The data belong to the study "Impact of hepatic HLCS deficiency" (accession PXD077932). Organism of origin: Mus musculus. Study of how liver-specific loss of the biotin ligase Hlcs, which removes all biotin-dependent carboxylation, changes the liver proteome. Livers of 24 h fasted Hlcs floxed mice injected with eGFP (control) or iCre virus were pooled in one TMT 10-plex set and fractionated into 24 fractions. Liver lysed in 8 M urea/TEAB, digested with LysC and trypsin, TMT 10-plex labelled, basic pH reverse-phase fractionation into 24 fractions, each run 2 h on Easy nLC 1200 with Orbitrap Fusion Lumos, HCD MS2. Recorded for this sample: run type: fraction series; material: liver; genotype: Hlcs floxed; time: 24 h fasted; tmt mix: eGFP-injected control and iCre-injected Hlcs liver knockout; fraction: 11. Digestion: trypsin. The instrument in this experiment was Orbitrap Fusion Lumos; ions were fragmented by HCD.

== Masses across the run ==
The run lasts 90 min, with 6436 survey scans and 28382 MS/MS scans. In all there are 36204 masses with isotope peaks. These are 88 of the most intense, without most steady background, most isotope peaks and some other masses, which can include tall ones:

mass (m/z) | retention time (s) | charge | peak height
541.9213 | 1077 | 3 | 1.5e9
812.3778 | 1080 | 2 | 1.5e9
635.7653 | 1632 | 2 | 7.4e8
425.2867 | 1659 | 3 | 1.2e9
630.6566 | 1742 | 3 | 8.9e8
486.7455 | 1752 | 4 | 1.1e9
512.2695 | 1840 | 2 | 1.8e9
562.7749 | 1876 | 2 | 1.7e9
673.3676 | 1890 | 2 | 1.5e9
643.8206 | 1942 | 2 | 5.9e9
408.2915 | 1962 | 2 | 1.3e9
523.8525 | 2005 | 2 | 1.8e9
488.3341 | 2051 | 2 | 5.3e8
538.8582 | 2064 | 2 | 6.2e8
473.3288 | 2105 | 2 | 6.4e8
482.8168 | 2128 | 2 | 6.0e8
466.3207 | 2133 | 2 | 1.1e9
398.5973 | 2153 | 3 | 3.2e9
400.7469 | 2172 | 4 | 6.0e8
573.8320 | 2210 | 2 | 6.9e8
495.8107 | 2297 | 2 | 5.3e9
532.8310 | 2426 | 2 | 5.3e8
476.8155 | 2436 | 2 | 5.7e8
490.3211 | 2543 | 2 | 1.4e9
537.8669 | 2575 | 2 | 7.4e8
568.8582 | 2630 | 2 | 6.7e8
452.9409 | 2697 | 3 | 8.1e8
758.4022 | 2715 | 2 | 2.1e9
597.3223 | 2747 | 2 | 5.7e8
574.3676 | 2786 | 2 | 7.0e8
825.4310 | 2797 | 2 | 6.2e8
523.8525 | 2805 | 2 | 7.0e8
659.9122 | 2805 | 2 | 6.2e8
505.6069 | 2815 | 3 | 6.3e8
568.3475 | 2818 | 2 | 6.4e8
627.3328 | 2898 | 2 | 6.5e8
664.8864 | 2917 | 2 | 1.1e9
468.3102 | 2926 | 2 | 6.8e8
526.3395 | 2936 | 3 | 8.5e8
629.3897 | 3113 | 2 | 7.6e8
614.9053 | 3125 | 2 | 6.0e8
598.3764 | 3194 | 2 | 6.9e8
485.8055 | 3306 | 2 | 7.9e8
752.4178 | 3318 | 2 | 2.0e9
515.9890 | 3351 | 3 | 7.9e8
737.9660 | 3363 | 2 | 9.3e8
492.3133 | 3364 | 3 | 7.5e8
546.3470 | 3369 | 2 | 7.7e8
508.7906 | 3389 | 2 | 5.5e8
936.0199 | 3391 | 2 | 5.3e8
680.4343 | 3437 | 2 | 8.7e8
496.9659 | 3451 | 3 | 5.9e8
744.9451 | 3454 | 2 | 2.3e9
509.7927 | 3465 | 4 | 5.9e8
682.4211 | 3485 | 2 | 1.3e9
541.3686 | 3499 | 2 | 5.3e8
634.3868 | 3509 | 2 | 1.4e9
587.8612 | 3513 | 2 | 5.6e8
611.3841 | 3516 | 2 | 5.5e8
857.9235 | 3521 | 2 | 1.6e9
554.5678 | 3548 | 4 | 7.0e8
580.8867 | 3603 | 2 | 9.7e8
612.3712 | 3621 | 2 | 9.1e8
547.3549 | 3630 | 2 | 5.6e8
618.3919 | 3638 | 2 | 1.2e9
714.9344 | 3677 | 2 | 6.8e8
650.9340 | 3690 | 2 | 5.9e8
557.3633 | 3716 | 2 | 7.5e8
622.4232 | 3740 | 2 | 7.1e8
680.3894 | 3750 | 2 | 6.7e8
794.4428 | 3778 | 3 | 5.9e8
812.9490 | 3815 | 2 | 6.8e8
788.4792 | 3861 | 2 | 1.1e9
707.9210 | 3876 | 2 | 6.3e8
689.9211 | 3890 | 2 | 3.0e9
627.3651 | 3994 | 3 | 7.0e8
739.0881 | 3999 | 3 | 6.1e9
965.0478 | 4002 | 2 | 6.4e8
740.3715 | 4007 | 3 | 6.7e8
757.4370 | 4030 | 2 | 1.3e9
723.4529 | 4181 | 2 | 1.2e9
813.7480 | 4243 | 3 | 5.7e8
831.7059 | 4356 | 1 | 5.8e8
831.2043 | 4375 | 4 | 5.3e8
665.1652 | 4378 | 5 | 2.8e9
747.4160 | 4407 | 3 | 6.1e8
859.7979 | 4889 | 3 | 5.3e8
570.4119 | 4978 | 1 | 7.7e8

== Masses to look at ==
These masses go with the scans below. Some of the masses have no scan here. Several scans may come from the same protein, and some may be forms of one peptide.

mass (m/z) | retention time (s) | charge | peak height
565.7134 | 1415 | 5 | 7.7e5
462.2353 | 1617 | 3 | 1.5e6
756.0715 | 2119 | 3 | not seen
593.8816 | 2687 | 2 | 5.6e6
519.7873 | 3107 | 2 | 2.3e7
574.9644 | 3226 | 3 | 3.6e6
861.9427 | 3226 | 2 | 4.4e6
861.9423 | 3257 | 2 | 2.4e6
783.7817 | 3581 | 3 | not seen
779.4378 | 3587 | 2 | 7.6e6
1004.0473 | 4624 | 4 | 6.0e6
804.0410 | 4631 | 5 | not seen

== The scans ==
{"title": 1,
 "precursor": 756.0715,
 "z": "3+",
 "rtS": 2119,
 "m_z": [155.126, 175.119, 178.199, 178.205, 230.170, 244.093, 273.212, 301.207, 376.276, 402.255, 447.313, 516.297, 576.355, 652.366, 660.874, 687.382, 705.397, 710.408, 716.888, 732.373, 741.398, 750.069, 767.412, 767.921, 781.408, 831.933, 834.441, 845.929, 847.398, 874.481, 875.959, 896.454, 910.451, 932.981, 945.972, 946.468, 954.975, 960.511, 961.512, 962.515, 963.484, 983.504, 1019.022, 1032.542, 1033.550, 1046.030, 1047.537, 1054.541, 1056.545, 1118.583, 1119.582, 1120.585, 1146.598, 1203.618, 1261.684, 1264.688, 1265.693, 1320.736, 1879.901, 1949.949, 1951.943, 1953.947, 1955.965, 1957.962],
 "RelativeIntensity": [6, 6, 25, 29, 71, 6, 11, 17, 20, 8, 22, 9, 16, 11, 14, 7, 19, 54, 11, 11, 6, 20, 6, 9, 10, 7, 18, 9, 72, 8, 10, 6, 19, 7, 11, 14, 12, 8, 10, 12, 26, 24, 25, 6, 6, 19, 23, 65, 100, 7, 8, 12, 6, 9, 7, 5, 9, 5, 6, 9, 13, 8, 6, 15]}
Candidates:
* [TMT6plex]-ATNSEDVK[TMT6plex]EEEEAK[TMT6plex] (0.99)
Protein: 1-phosphatidylinositol 4,5-bisphosphate phosphodiesterase beta-3 (Plcb3, P51432)
Annotation: 230.170: tag ion, 273.212: a1, 301.207: b1, 376.276: y1, 402.255: b2, 447.313: y2, 516.297: b3, 576.355: y3, 652.366: b8++, 660.874: y7++, 687.382: y4-H2O, 705.397: y4, 710.408: y8++, 716.888: b9++, 732.373: b5, 750.069: parent-H2O+++, 767.921: y9++, 781.408: b10++, 834.441: y5, 845.929: b11++, 847.398: b6, 875.959: y11++, 910.451: b12++, 932.981: y12++, 945.972: b13++, 946.468: b7, 963.484: y6, 983.504: y13++, 1320.736: y7

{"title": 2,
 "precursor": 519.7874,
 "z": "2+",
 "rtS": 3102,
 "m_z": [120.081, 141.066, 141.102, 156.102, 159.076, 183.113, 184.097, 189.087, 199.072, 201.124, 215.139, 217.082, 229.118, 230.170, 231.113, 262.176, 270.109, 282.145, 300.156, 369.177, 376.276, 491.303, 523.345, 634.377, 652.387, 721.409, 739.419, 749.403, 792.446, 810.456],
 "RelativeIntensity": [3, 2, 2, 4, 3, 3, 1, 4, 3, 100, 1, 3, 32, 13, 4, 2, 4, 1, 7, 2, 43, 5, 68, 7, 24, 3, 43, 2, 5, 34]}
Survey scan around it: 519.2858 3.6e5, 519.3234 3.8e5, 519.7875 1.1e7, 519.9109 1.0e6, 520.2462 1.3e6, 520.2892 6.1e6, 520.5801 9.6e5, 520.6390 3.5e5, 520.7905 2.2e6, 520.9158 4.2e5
Candidates:
* DIASEFK[TMT6plex] (0.99)
Protein: Atlastin-3 (Atl3, Q91YH5)
Annotation: 120.081: F immonium, 141.066: int. AS-H2O, 159.076: int. AS, 189.087: int. SE-CO, 199.072: int. SE-H2O, 201.124: a2, 217.082: int. SE, 229.118: b2, 230.170: tag ion, 282.145: b3-H2O, 300.156: b3, 369.177: b4-H2O, 376.276: y1, 523.345: y2, 634.377: y3-H2O, 652.387: y3, 721.409: y4-H2O, 739.419: y4, 792.446: y5-H2O, 810.456: y5

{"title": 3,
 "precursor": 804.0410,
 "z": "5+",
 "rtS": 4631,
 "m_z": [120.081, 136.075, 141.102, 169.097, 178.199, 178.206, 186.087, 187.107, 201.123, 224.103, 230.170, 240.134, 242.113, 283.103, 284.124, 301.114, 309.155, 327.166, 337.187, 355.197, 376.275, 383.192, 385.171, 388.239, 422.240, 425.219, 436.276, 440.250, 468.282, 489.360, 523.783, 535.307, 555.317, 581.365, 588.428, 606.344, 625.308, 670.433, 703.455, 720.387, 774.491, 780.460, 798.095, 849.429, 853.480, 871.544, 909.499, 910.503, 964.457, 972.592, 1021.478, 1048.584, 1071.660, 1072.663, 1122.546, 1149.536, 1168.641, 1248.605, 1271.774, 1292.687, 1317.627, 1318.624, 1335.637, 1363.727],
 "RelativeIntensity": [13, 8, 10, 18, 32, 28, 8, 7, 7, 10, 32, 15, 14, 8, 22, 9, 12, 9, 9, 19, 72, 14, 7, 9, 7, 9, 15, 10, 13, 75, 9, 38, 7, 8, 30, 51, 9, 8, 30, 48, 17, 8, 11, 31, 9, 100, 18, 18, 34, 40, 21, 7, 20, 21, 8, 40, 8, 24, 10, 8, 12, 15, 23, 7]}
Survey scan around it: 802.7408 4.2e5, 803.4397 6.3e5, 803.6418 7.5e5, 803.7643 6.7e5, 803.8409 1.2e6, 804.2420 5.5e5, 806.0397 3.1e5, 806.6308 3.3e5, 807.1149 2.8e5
Candidates:
* [TMT6plex]-ASFANEDGQVSPGSLLLAGAIAGM[Oxidation]PAASLVTPADVIK[TMT6plex] picked at isotope +3 (0.70)
* [TMT6plex]-ASFANEDGQVSP[Oxidation]GSLLLAGAIAGMPAASLVTPADVIK[TMT6plex] picked at isotope +3 (0.25)
Positional isomers that this scan does not fully resolve.
Protein: Electrogenic aspartate/glutamate antiporter SLC25A13, mitochondrial (Slc25a13, Q9QXX4)
Annotation (top candidate): 120.081: F immonium, 141.102: int. PA-CO, 169.097: int. PA, 186.087: int. AN, 187.107: int. VS, 201.123: int. SL, 224.103: int. SPG-H2O, 230.170: tag ion, 240.134: int. PAA, 242.113: int. SPG, 284.124: int. PAD, 301.114: int. DGQ, 327.166: int. PAAS, 355.197: int. PGSL, 376.275: y1, 383.192: int. PADV, 385.171: int. TPAD, 388.239: b2, 436.276: y6++, 440.250: int. PAASL, 468.282: int. PGSLL, 489.360: y2, 535.307: b3, 581.365: int. PGSLLL, 588.428: y3, 606.344: b4, 703.455: y4, 720.387: b5, 774.491: y5, 849.429: b6, 871.544: y6, 964.457: b7, 972.592: y7, 1021.478: b8, 1071.660: y8, 1072.663: y8 M+1, 1149.536: b9, 1248.605: b10, 1271.774: y10, 1317.627: b11-H2O, 1318.624: b11-H2O M+1, 1335.637: b11

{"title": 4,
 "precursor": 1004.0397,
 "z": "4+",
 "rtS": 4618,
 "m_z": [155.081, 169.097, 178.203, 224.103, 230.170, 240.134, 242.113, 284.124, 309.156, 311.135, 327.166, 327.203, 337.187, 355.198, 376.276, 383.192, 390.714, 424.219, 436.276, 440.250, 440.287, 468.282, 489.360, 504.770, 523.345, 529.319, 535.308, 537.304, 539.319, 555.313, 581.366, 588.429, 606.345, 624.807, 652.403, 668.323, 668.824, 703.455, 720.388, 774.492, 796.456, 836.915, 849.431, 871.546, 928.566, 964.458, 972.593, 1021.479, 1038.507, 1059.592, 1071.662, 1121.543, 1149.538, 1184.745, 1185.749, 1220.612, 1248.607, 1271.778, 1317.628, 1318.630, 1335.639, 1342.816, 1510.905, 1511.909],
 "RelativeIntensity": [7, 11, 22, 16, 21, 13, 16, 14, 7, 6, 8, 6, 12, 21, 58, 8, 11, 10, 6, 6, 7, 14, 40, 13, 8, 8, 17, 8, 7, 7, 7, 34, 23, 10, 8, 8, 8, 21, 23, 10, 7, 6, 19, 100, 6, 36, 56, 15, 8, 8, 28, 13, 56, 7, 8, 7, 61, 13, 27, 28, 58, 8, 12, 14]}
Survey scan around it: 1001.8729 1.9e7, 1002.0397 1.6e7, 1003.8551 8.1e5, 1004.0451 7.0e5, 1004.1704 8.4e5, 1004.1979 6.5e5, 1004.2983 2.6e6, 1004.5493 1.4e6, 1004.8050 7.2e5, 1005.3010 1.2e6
Candidates:
* [TMT6plex]-ASFANEDGQVSPGSLLLAGAIAGM[Oxidation]PAASLVTPADVIK[TMT6plex] (0.60)
* [TMT6plex]-ASFANEDGQVSP[Oxidation]GSLLLAGAIAGMPAASLVTPADVIK[TMT6plex] (0.30)
Positional isomers that this scan does not fully resolve.
Protein: Electrogenic aspartate/glutamate antiporter SLC25A13, mitochondrial (Slc25a13, Q9QXX4)
Annotation (top candidate): 155.081: int. PG, 169.097: int. PA, 224.103: int. SPG-H2O, 230.170: tag ion, 240.134: int. PAA, 242.113: int. SPG, 284.124: int. PAD, 327.166: int. PAAS, 355.198: int. PGSL, 376.276: y1, 383.192: int. PADV, 436.276: y6++, 440.250: int. PAASL, 468.282: int. PGSLL, 489.360: y2, 535.308: b3, 539.319: int. PAASLV, 581.366: int. PGSLLL, 588.429: y3, 606.345: b4, 703.455: y4, 720.388: b5, 774.492: y5, 849.431: b6, 871.546: y6, 964.458: b7, 972.593: y7, 1021.479: b8, 1071.662: y8, 1121.543: a9, 1149.538: b9, 1184.745: y9, 1185.749: y9 M+1, 1220.612: a10, 1248.607: b10, 1271.778: y10, 1317.628: b11-H2O, 1318.630: b11-H2O M+1, 1335.639: b11, 1342.816: y11, 1510.905: y13, 1511.909: y13 M+1

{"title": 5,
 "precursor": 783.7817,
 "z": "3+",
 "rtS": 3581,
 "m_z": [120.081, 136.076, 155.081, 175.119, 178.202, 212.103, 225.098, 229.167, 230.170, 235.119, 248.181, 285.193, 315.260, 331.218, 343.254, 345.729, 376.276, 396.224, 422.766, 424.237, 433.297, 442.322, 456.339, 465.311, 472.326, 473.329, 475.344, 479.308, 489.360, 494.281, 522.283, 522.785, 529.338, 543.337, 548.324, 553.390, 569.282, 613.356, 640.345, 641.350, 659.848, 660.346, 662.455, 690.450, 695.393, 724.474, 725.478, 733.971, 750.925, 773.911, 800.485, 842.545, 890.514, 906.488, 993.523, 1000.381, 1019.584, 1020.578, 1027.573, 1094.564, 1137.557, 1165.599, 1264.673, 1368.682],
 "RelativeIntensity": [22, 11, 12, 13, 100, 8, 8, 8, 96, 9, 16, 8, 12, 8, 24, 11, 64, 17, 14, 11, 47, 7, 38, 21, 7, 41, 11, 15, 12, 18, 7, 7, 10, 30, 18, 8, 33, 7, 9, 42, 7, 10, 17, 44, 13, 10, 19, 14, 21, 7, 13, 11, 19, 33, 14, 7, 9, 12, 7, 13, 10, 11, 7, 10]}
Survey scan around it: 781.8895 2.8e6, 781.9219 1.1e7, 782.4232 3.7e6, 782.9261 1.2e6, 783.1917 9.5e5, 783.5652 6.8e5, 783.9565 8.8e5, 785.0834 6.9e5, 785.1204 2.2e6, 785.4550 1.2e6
Candidates:
* [TMT6plex]-LLPHPGLQVATSPNFDGK[TMT6plex] (0.99)
Protein: Atlastin-3 (Atl3, Q91YH5)
Annotation: 120.081: F immonium, 230.170: tag ion, 315.260: a1, 343.254: b1, 345.729: b4++, 376.276: y1, 396.224: int. PGLQ, 422.766: b6++, 433.297: y2, 456.339: b2, 479.308: b7++, 543.337: b8++, 548.324: y3, 553.390: b3, 662.455: a4, 690.450: b4, 695.393: y4, 906.488: y6, 993.523: y7, 1094.564: y8, 1165.599: y9, 1264.673: y10

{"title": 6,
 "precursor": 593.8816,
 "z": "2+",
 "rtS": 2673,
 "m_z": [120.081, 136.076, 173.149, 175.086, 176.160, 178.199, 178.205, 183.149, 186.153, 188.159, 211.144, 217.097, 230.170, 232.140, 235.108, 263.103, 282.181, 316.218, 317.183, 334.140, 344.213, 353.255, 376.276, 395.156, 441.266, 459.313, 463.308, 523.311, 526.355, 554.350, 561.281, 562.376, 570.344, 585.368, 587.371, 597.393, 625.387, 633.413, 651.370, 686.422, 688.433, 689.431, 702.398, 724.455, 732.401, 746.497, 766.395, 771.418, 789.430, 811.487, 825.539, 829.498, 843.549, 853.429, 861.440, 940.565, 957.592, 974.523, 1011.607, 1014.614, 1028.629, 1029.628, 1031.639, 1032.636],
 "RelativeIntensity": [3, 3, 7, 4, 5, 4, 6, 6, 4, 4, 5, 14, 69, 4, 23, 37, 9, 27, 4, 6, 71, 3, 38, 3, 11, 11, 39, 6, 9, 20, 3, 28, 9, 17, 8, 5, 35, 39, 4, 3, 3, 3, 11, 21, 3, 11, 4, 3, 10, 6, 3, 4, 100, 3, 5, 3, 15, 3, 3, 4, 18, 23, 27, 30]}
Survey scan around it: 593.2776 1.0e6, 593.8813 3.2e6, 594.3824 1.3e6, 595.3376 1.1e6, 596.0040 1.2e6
Candidates:
* [TMT6plex]-NPLAVSK[TMT6plex] (0.99)
Protein: 2-Hydroxyacid oxidase 1 (Hao1, Q9WU19)
Annotation: 183.149: int. PL-CO, 211.144: int. PL, 230.170: tag ion, 282.181: int. PLA, 316.218: a1, 344.213: b1, 376.276: y1, 441.266: b2, 463.308: y2, 526.355: a3, 554.350: b3, 562.376: y3, 585.368: parent-NH3++, 597.393: a4, 625.387: b4, 633.413: y4, 724.455: b5, 746.497: y5, 811.487: b6, 825.539: y6-H2O, 843.549: y6

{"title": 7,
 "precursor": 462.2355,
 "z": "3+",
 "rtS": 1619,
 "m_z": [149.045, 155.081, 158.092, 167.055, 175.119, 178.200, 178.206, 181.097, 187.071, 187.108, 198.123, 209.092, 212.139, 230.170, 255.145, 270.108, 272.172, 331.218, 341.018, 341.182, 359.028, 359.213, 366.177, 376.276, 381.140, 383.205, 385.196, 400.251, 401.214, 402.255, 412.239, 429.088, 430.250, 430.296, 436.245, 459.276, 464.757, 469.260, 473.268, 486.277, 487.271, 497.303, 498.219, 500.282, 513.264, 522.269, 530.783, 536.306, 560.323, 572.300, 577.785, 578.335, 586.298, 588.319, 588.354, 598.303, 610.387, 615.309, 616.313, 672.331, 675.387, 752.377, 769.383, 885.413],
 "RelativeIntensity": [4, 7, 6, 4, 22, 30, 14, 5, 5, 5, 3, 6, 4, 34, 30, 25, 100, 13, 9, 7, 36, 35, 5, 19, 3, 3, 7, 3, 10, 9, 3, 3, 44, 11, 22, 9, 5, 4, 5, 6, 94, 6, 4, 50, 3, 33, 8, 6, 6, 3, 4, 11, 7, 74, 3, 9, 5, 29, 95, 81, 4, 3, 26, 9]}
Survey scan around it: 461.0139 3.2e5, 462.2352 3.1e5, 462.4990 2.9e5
Candidates:
* [TMT6plex]-EAGEPGDVEPR (0.99)
Protein: Ras GTPase-activating protein-binding protein 1 (G3bp1, P97855)
Annotation: 155.081: int. PG, 158.092: y1-NH3, 175.119: y1, 187.071: int. GE, 230.170: tag ion, 255.145: y2-NH3, 270.108: int. PGD, 272.172: y2, 331.218: a1, 359.213: b1, 383.205: y3-H2O, 385.196: y7++, 401.214: y3, 402.255: a2, 412.239: b2-H2O, 430.250: b2, 459.276: a3, 469.260: b3-H2O, 487.271: b3, 498.219: int. PGDVE, 500.282: y4, 588.319: a4, 598.303: b4-H2O, 615.309: y5, 616.313: b4, 672.331: y6, 752.377: b6-H2O, 769.383: y7, 885.413: b7

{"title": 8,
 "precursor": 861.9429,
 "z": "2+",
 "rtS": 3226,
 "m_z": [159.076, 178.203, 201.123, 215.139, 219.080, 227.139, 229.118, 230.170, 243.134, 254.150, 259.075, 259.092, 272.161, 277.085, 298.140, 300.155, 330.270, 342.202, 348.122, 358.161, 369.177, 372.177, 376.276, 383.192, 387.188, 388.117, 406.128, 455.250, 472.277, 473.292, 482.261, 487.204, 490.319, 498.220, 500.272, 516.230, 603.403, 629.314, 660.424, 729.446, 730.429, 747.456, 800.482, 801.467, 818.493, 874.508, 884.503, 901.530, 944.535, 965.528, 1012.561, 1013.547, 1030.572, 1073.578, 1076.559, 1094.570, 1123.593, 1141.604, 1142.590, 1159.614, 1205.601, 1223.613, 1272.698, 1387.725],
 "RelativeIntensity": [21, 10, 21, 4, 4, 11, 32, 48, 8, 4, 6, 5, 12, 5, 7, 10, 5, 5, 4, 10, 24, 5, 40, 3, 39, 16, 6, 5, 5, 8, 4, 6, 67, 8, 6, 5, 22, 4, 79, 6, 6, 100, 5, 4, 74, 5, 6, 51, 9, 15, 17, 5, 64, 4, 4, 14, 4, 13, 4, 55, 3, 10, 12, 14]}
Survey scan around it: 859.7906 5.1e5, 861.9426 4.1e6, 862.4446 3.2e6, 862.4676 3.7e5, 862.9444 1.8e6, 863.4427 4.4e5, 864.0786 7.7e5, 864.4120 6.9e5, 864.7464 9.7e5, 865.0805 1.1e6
Candidates:
* SAIDLEEM[Oxidation]ASGLNK[TMT6plex] (0.99)
Protein: Signal recognition particle subunit SRP54 (Srp54, P14576)
Annotation: 159.076: b2, 201.123: int. ID-CO, 215.139: int. LE-CO, 219.080: int. M[Oxidation]A, 229.118: int. ID, 230.170: tag ion, 243.134: int. LE, 254.150: b3-H2O, 259.075: int. EM[Oxidation]-H2O, 259.092: int. EE, 272.161: b3, 277.085: int. EM[Oxidation], 300.155: int. AID, 342.202: int. IDL, 348.122: int. EM[Oxidation]A, 358.161: int. DLE, 369.177: b4-H2O, 372.177: int. LEE, 376.276: y1, 387.188: b4, 388.117: int. EEM[Oxidation]-H2O, 406.128: int. EEM[Oxidation], 472.277: a5, 473.292: y2-NH3, 482.261: b5-H2O, 487.204: int. DLEE, 490.319: y2, 500.272: b5, 603.403: y3, 629.314: b6, 660.424: y4, 729.446: y5-H2O, 730.429: y5-NH3, 747.456: y5, 800.482: y6-H2O, 801.467: y6-NH3, 818.493: y6, 901.530: y7-CH4SO, 965.528: y7, 1030.572: y8-CH4SO, 1076.559: y8-H2O, 1094.570: y8, 1159.614: y9-CH4SO, 1205.601: y9-H2O, 1223.613: y9, 1272.698: y10-CH4SO, 1387.725: y11-CH4SO

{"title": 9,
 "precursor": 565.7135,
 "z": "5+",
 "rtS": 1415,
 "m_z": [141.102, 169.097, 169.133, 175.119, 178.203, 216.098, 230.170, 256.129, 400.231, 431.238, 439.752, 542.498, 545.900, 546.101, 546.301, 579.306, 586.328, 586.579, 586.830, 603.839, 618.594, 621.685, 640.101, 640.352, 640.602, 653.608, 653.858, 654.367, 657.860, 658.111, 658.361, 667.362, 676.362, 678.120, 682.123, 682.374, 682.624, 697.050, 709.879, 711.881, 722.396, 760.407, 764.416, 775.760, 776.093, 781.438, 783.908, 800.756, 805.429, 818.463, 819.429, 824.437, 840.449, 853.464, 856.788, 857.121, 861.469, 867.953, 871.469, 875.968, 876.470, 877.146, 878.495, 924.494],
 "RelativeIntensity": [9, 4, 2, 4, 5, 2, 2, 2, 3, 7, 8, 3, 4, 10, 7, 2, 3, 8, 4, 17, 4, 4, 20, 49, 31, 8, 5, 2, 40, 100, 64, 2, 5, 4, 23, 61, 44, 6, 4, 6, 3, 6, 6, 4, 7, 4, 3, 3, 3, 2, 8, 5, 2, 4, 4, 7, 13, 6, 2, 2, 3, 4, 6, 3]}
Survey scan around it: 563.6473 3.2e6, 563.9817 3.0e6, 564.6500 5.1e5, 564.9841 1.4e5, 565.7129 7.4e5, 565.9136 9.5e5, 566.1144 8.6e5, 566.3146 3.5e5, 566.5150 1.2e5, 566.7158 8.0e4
Candidates:
* VPASQPRPESK[TMT6plex]PDSQIPPQRPQR (0.90)
Protein: Ras GTPase-activating protein-binding protein 1 (G3bp1, P97855)
Annotation: 169.133: a2, 175.119: y1, 230.170: tag ion, 400.231: y3, 431.238: y7-NH3++, 439.752: y7++, 545.900: y22^5, 546.101: y22^5 M+1, 546.301: y22^5 M+2, 603.839: y10++, 621.685: y14+++, 667.362: y5-NH3, 697.050: y16+++, 709.879: y12++, 764.416: y6-NH3, 781.438: y6, 853.464: b14++, 861.469: y7-NH3, 878.495: y7

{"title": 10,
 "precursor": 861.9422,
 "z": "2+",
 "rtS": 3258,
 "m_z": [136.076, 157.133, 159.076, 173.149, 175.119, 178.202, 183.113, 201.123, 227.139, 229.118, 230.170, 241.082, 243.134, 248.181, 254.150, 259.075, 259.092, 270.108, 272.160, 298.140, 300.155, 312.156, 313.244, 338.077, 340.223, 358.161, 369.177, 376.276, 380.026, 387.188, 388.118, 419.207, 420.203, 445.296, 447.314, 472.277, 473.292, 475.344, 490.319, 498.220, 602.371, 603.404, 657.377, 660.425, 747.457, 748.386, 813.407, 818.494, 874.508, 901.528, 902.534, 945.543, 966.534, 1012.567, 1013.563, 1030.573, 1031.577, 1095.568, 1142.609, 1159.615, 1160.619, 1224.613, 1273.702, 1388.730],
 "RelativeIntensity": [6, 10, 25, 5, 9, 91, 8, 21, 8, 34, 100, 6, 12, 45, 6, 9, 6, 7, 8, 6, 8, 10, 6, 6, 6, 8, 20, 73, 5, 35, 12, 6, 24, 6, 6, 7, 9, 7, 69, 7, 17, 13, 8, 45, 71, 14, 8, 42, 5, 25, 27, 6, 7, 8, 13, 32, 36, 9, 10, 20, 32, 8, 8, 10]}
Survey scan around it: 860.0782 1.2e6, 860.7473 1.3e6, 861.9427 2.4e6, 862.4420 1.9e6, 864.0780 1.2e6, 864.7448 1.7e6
The same precursor as scan 8. The peaks in common include that scan's b3, b4, y1, y2, y3, y4, y5 and y6.
Candidates:
* SAIDLEEM[Oxidation]ASGLNK[TMT6plex] (0.99)
Protein: Signal recognition particle subunit SRP54 (Srp54, P14576)
Annotation: 159.076: b2, 230.170: tag ion, 254.150: b3-H2O, 272.160: b3, 300.155: int. AID, 358.161: int. DLE, 369.177: b4-H2O, 376.276: y1, 387.188: b4, 473.292: y2-NH3, 490.319: y2, 603.404: y3, 660.425: y4, 747.457: y5, 818.494: y6, 901.528: y7-CH4SO, 902.534: y7-CH4SO M+1, 1030.573: y8-CH4SO, 1031.577: y8-CH4SO M+1, 1159.615: y9-CH4SO

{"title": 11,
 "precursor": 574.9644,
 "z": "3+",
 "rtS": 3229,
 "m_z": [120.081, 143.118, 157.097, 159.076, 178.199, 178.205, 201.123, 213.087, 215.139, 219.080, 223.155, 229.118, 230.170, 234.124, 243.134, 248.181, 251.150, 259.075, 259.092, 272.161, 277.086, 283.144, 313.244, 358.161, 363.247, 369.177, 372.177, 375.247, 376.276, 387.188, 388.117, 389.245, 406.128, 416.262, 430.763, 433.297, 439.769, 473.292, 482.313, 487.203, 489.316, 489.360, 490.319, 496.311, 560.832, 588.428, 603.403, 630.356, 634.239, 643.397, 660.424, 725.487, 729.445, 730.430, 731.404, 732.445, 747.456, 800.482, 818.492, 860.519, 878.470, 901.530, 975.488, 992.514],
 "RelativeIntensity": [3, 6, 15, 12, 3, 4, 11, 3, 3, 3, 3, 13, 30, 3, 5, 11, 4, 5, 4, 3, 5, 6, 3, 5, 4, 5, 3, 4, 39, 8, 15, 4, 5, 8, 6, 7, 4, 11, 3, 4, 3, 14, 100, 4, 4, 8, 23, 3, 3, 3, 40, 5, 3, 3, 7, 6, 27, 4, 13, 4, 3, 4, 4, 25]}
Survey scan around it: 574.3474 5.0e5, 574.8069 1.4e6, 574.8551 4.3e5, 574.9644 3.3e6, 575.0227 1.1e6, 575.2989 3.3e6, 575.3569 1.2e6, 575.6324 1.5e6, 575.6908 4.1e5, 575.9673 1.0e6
The same neutral mass as scan 8, at another charge and at about the same time. Shared peaks include that scan's b3, b4, y1, y2, y3, y4, y5 and y6.
Candidates:
* SAIDLEEM[Oxidation]ASGLNK[TMT6plex] (0.99)
Protein: Signal recognition particle subunit SRP54 (Srp54, P14576)
Annotation: 159.076: b2, 201.123: int. ID-CO, 215.139: int. LE-CO, 219.080: int. M[Oxidation]A, 229.118: int. ID, 230.170: tag ion, 243.134: int. LE, 259.075: int. EM[Oxidation]-H2O, 259.092: int. EE, 272.161: b3, 277.086: int. EM[Oxidation], 358.161: int. DLE, 369.177: b4-H2O, 372.177: int. LEE, 376.276: y1, 387.188: b4, 388.117: int. EEM[Oxidation]-H2O, 406.128: int. EEM[Oxidation], 473.292: y2-NH3, 487.203: int. DLEE, 490.319: y2, 603.403: y3, 643.397: y4-NH3, 660.424: y4, 729.445: y5-H2O, 730.430: y5-NH3, 747.456: y5, 800.482: y6-H2O, 818.492: y6, 901.530: y7-CH4SO

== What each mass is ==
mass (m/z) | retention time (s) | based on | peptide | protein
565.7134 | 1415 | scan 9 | VPASQPRPESK[TMT6plex]PDSQIPPQRPQR | G3bp1
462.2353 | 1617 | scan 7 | [TMT6plex]-EAGEPGDVEPR | G3bp1
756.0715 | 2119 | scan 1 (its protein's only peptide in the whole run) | [TMT6plex]-ATNSEDVK[TMT6plex]EEEEAK[TMT6plex] | Plcb3 (rests on one peptide)
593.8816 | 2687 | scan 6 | [TMT6plex]-NPLAVSK[TMT6plex] | Hao1
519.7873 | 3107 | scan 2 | DIASEFK[TMT6plex] | Atl3
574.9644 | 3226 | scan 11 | SAIDLEEM[Oxidation]ASGLNK[TMT6plex] | Srp54
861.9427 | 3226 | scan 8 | SAIDLEEM[Oxidation]ASGLNK[TMT6plex] | Srp54
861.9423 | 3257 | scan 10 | SAIDLEEM[Oxidation]ASGLNK[TMT6plex] | Srp54
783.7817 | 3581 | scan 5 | [TMT6plex]-LLPHPGLQVATSPNFDGK[TMT6plex] | Atl3
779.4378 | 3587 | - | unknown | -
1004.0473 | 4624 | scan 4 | [TMT6plex]-ASFANEDGQVSPGSLLLAGAIAGM[Oxidation]PAASLVTPADVIK[TMT6plex] (site uncertain) | Slc25a13
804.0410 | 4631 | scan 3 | [TMT6plex]-ASFANEDGQVSPGSLLLAGAIAGM[Oxidation]PAASLVTPADVIK[TMT6plex] picked at isotope +3 (site uncertain) | Slc25a13

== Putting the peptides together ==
- Scans 2 and 5: 2 peptides of Atlastin-3 (Atl3, Q91YH5). These scans cover residues 264-281 and 284-290 of its 541 residues.
- Scans 7 and 9: 2 peptides of Ras GTPase-activating protein-binding protein 1 (G3bp1, P97855). These scans cover residues 275-297 and 319-329 of its 465 residues.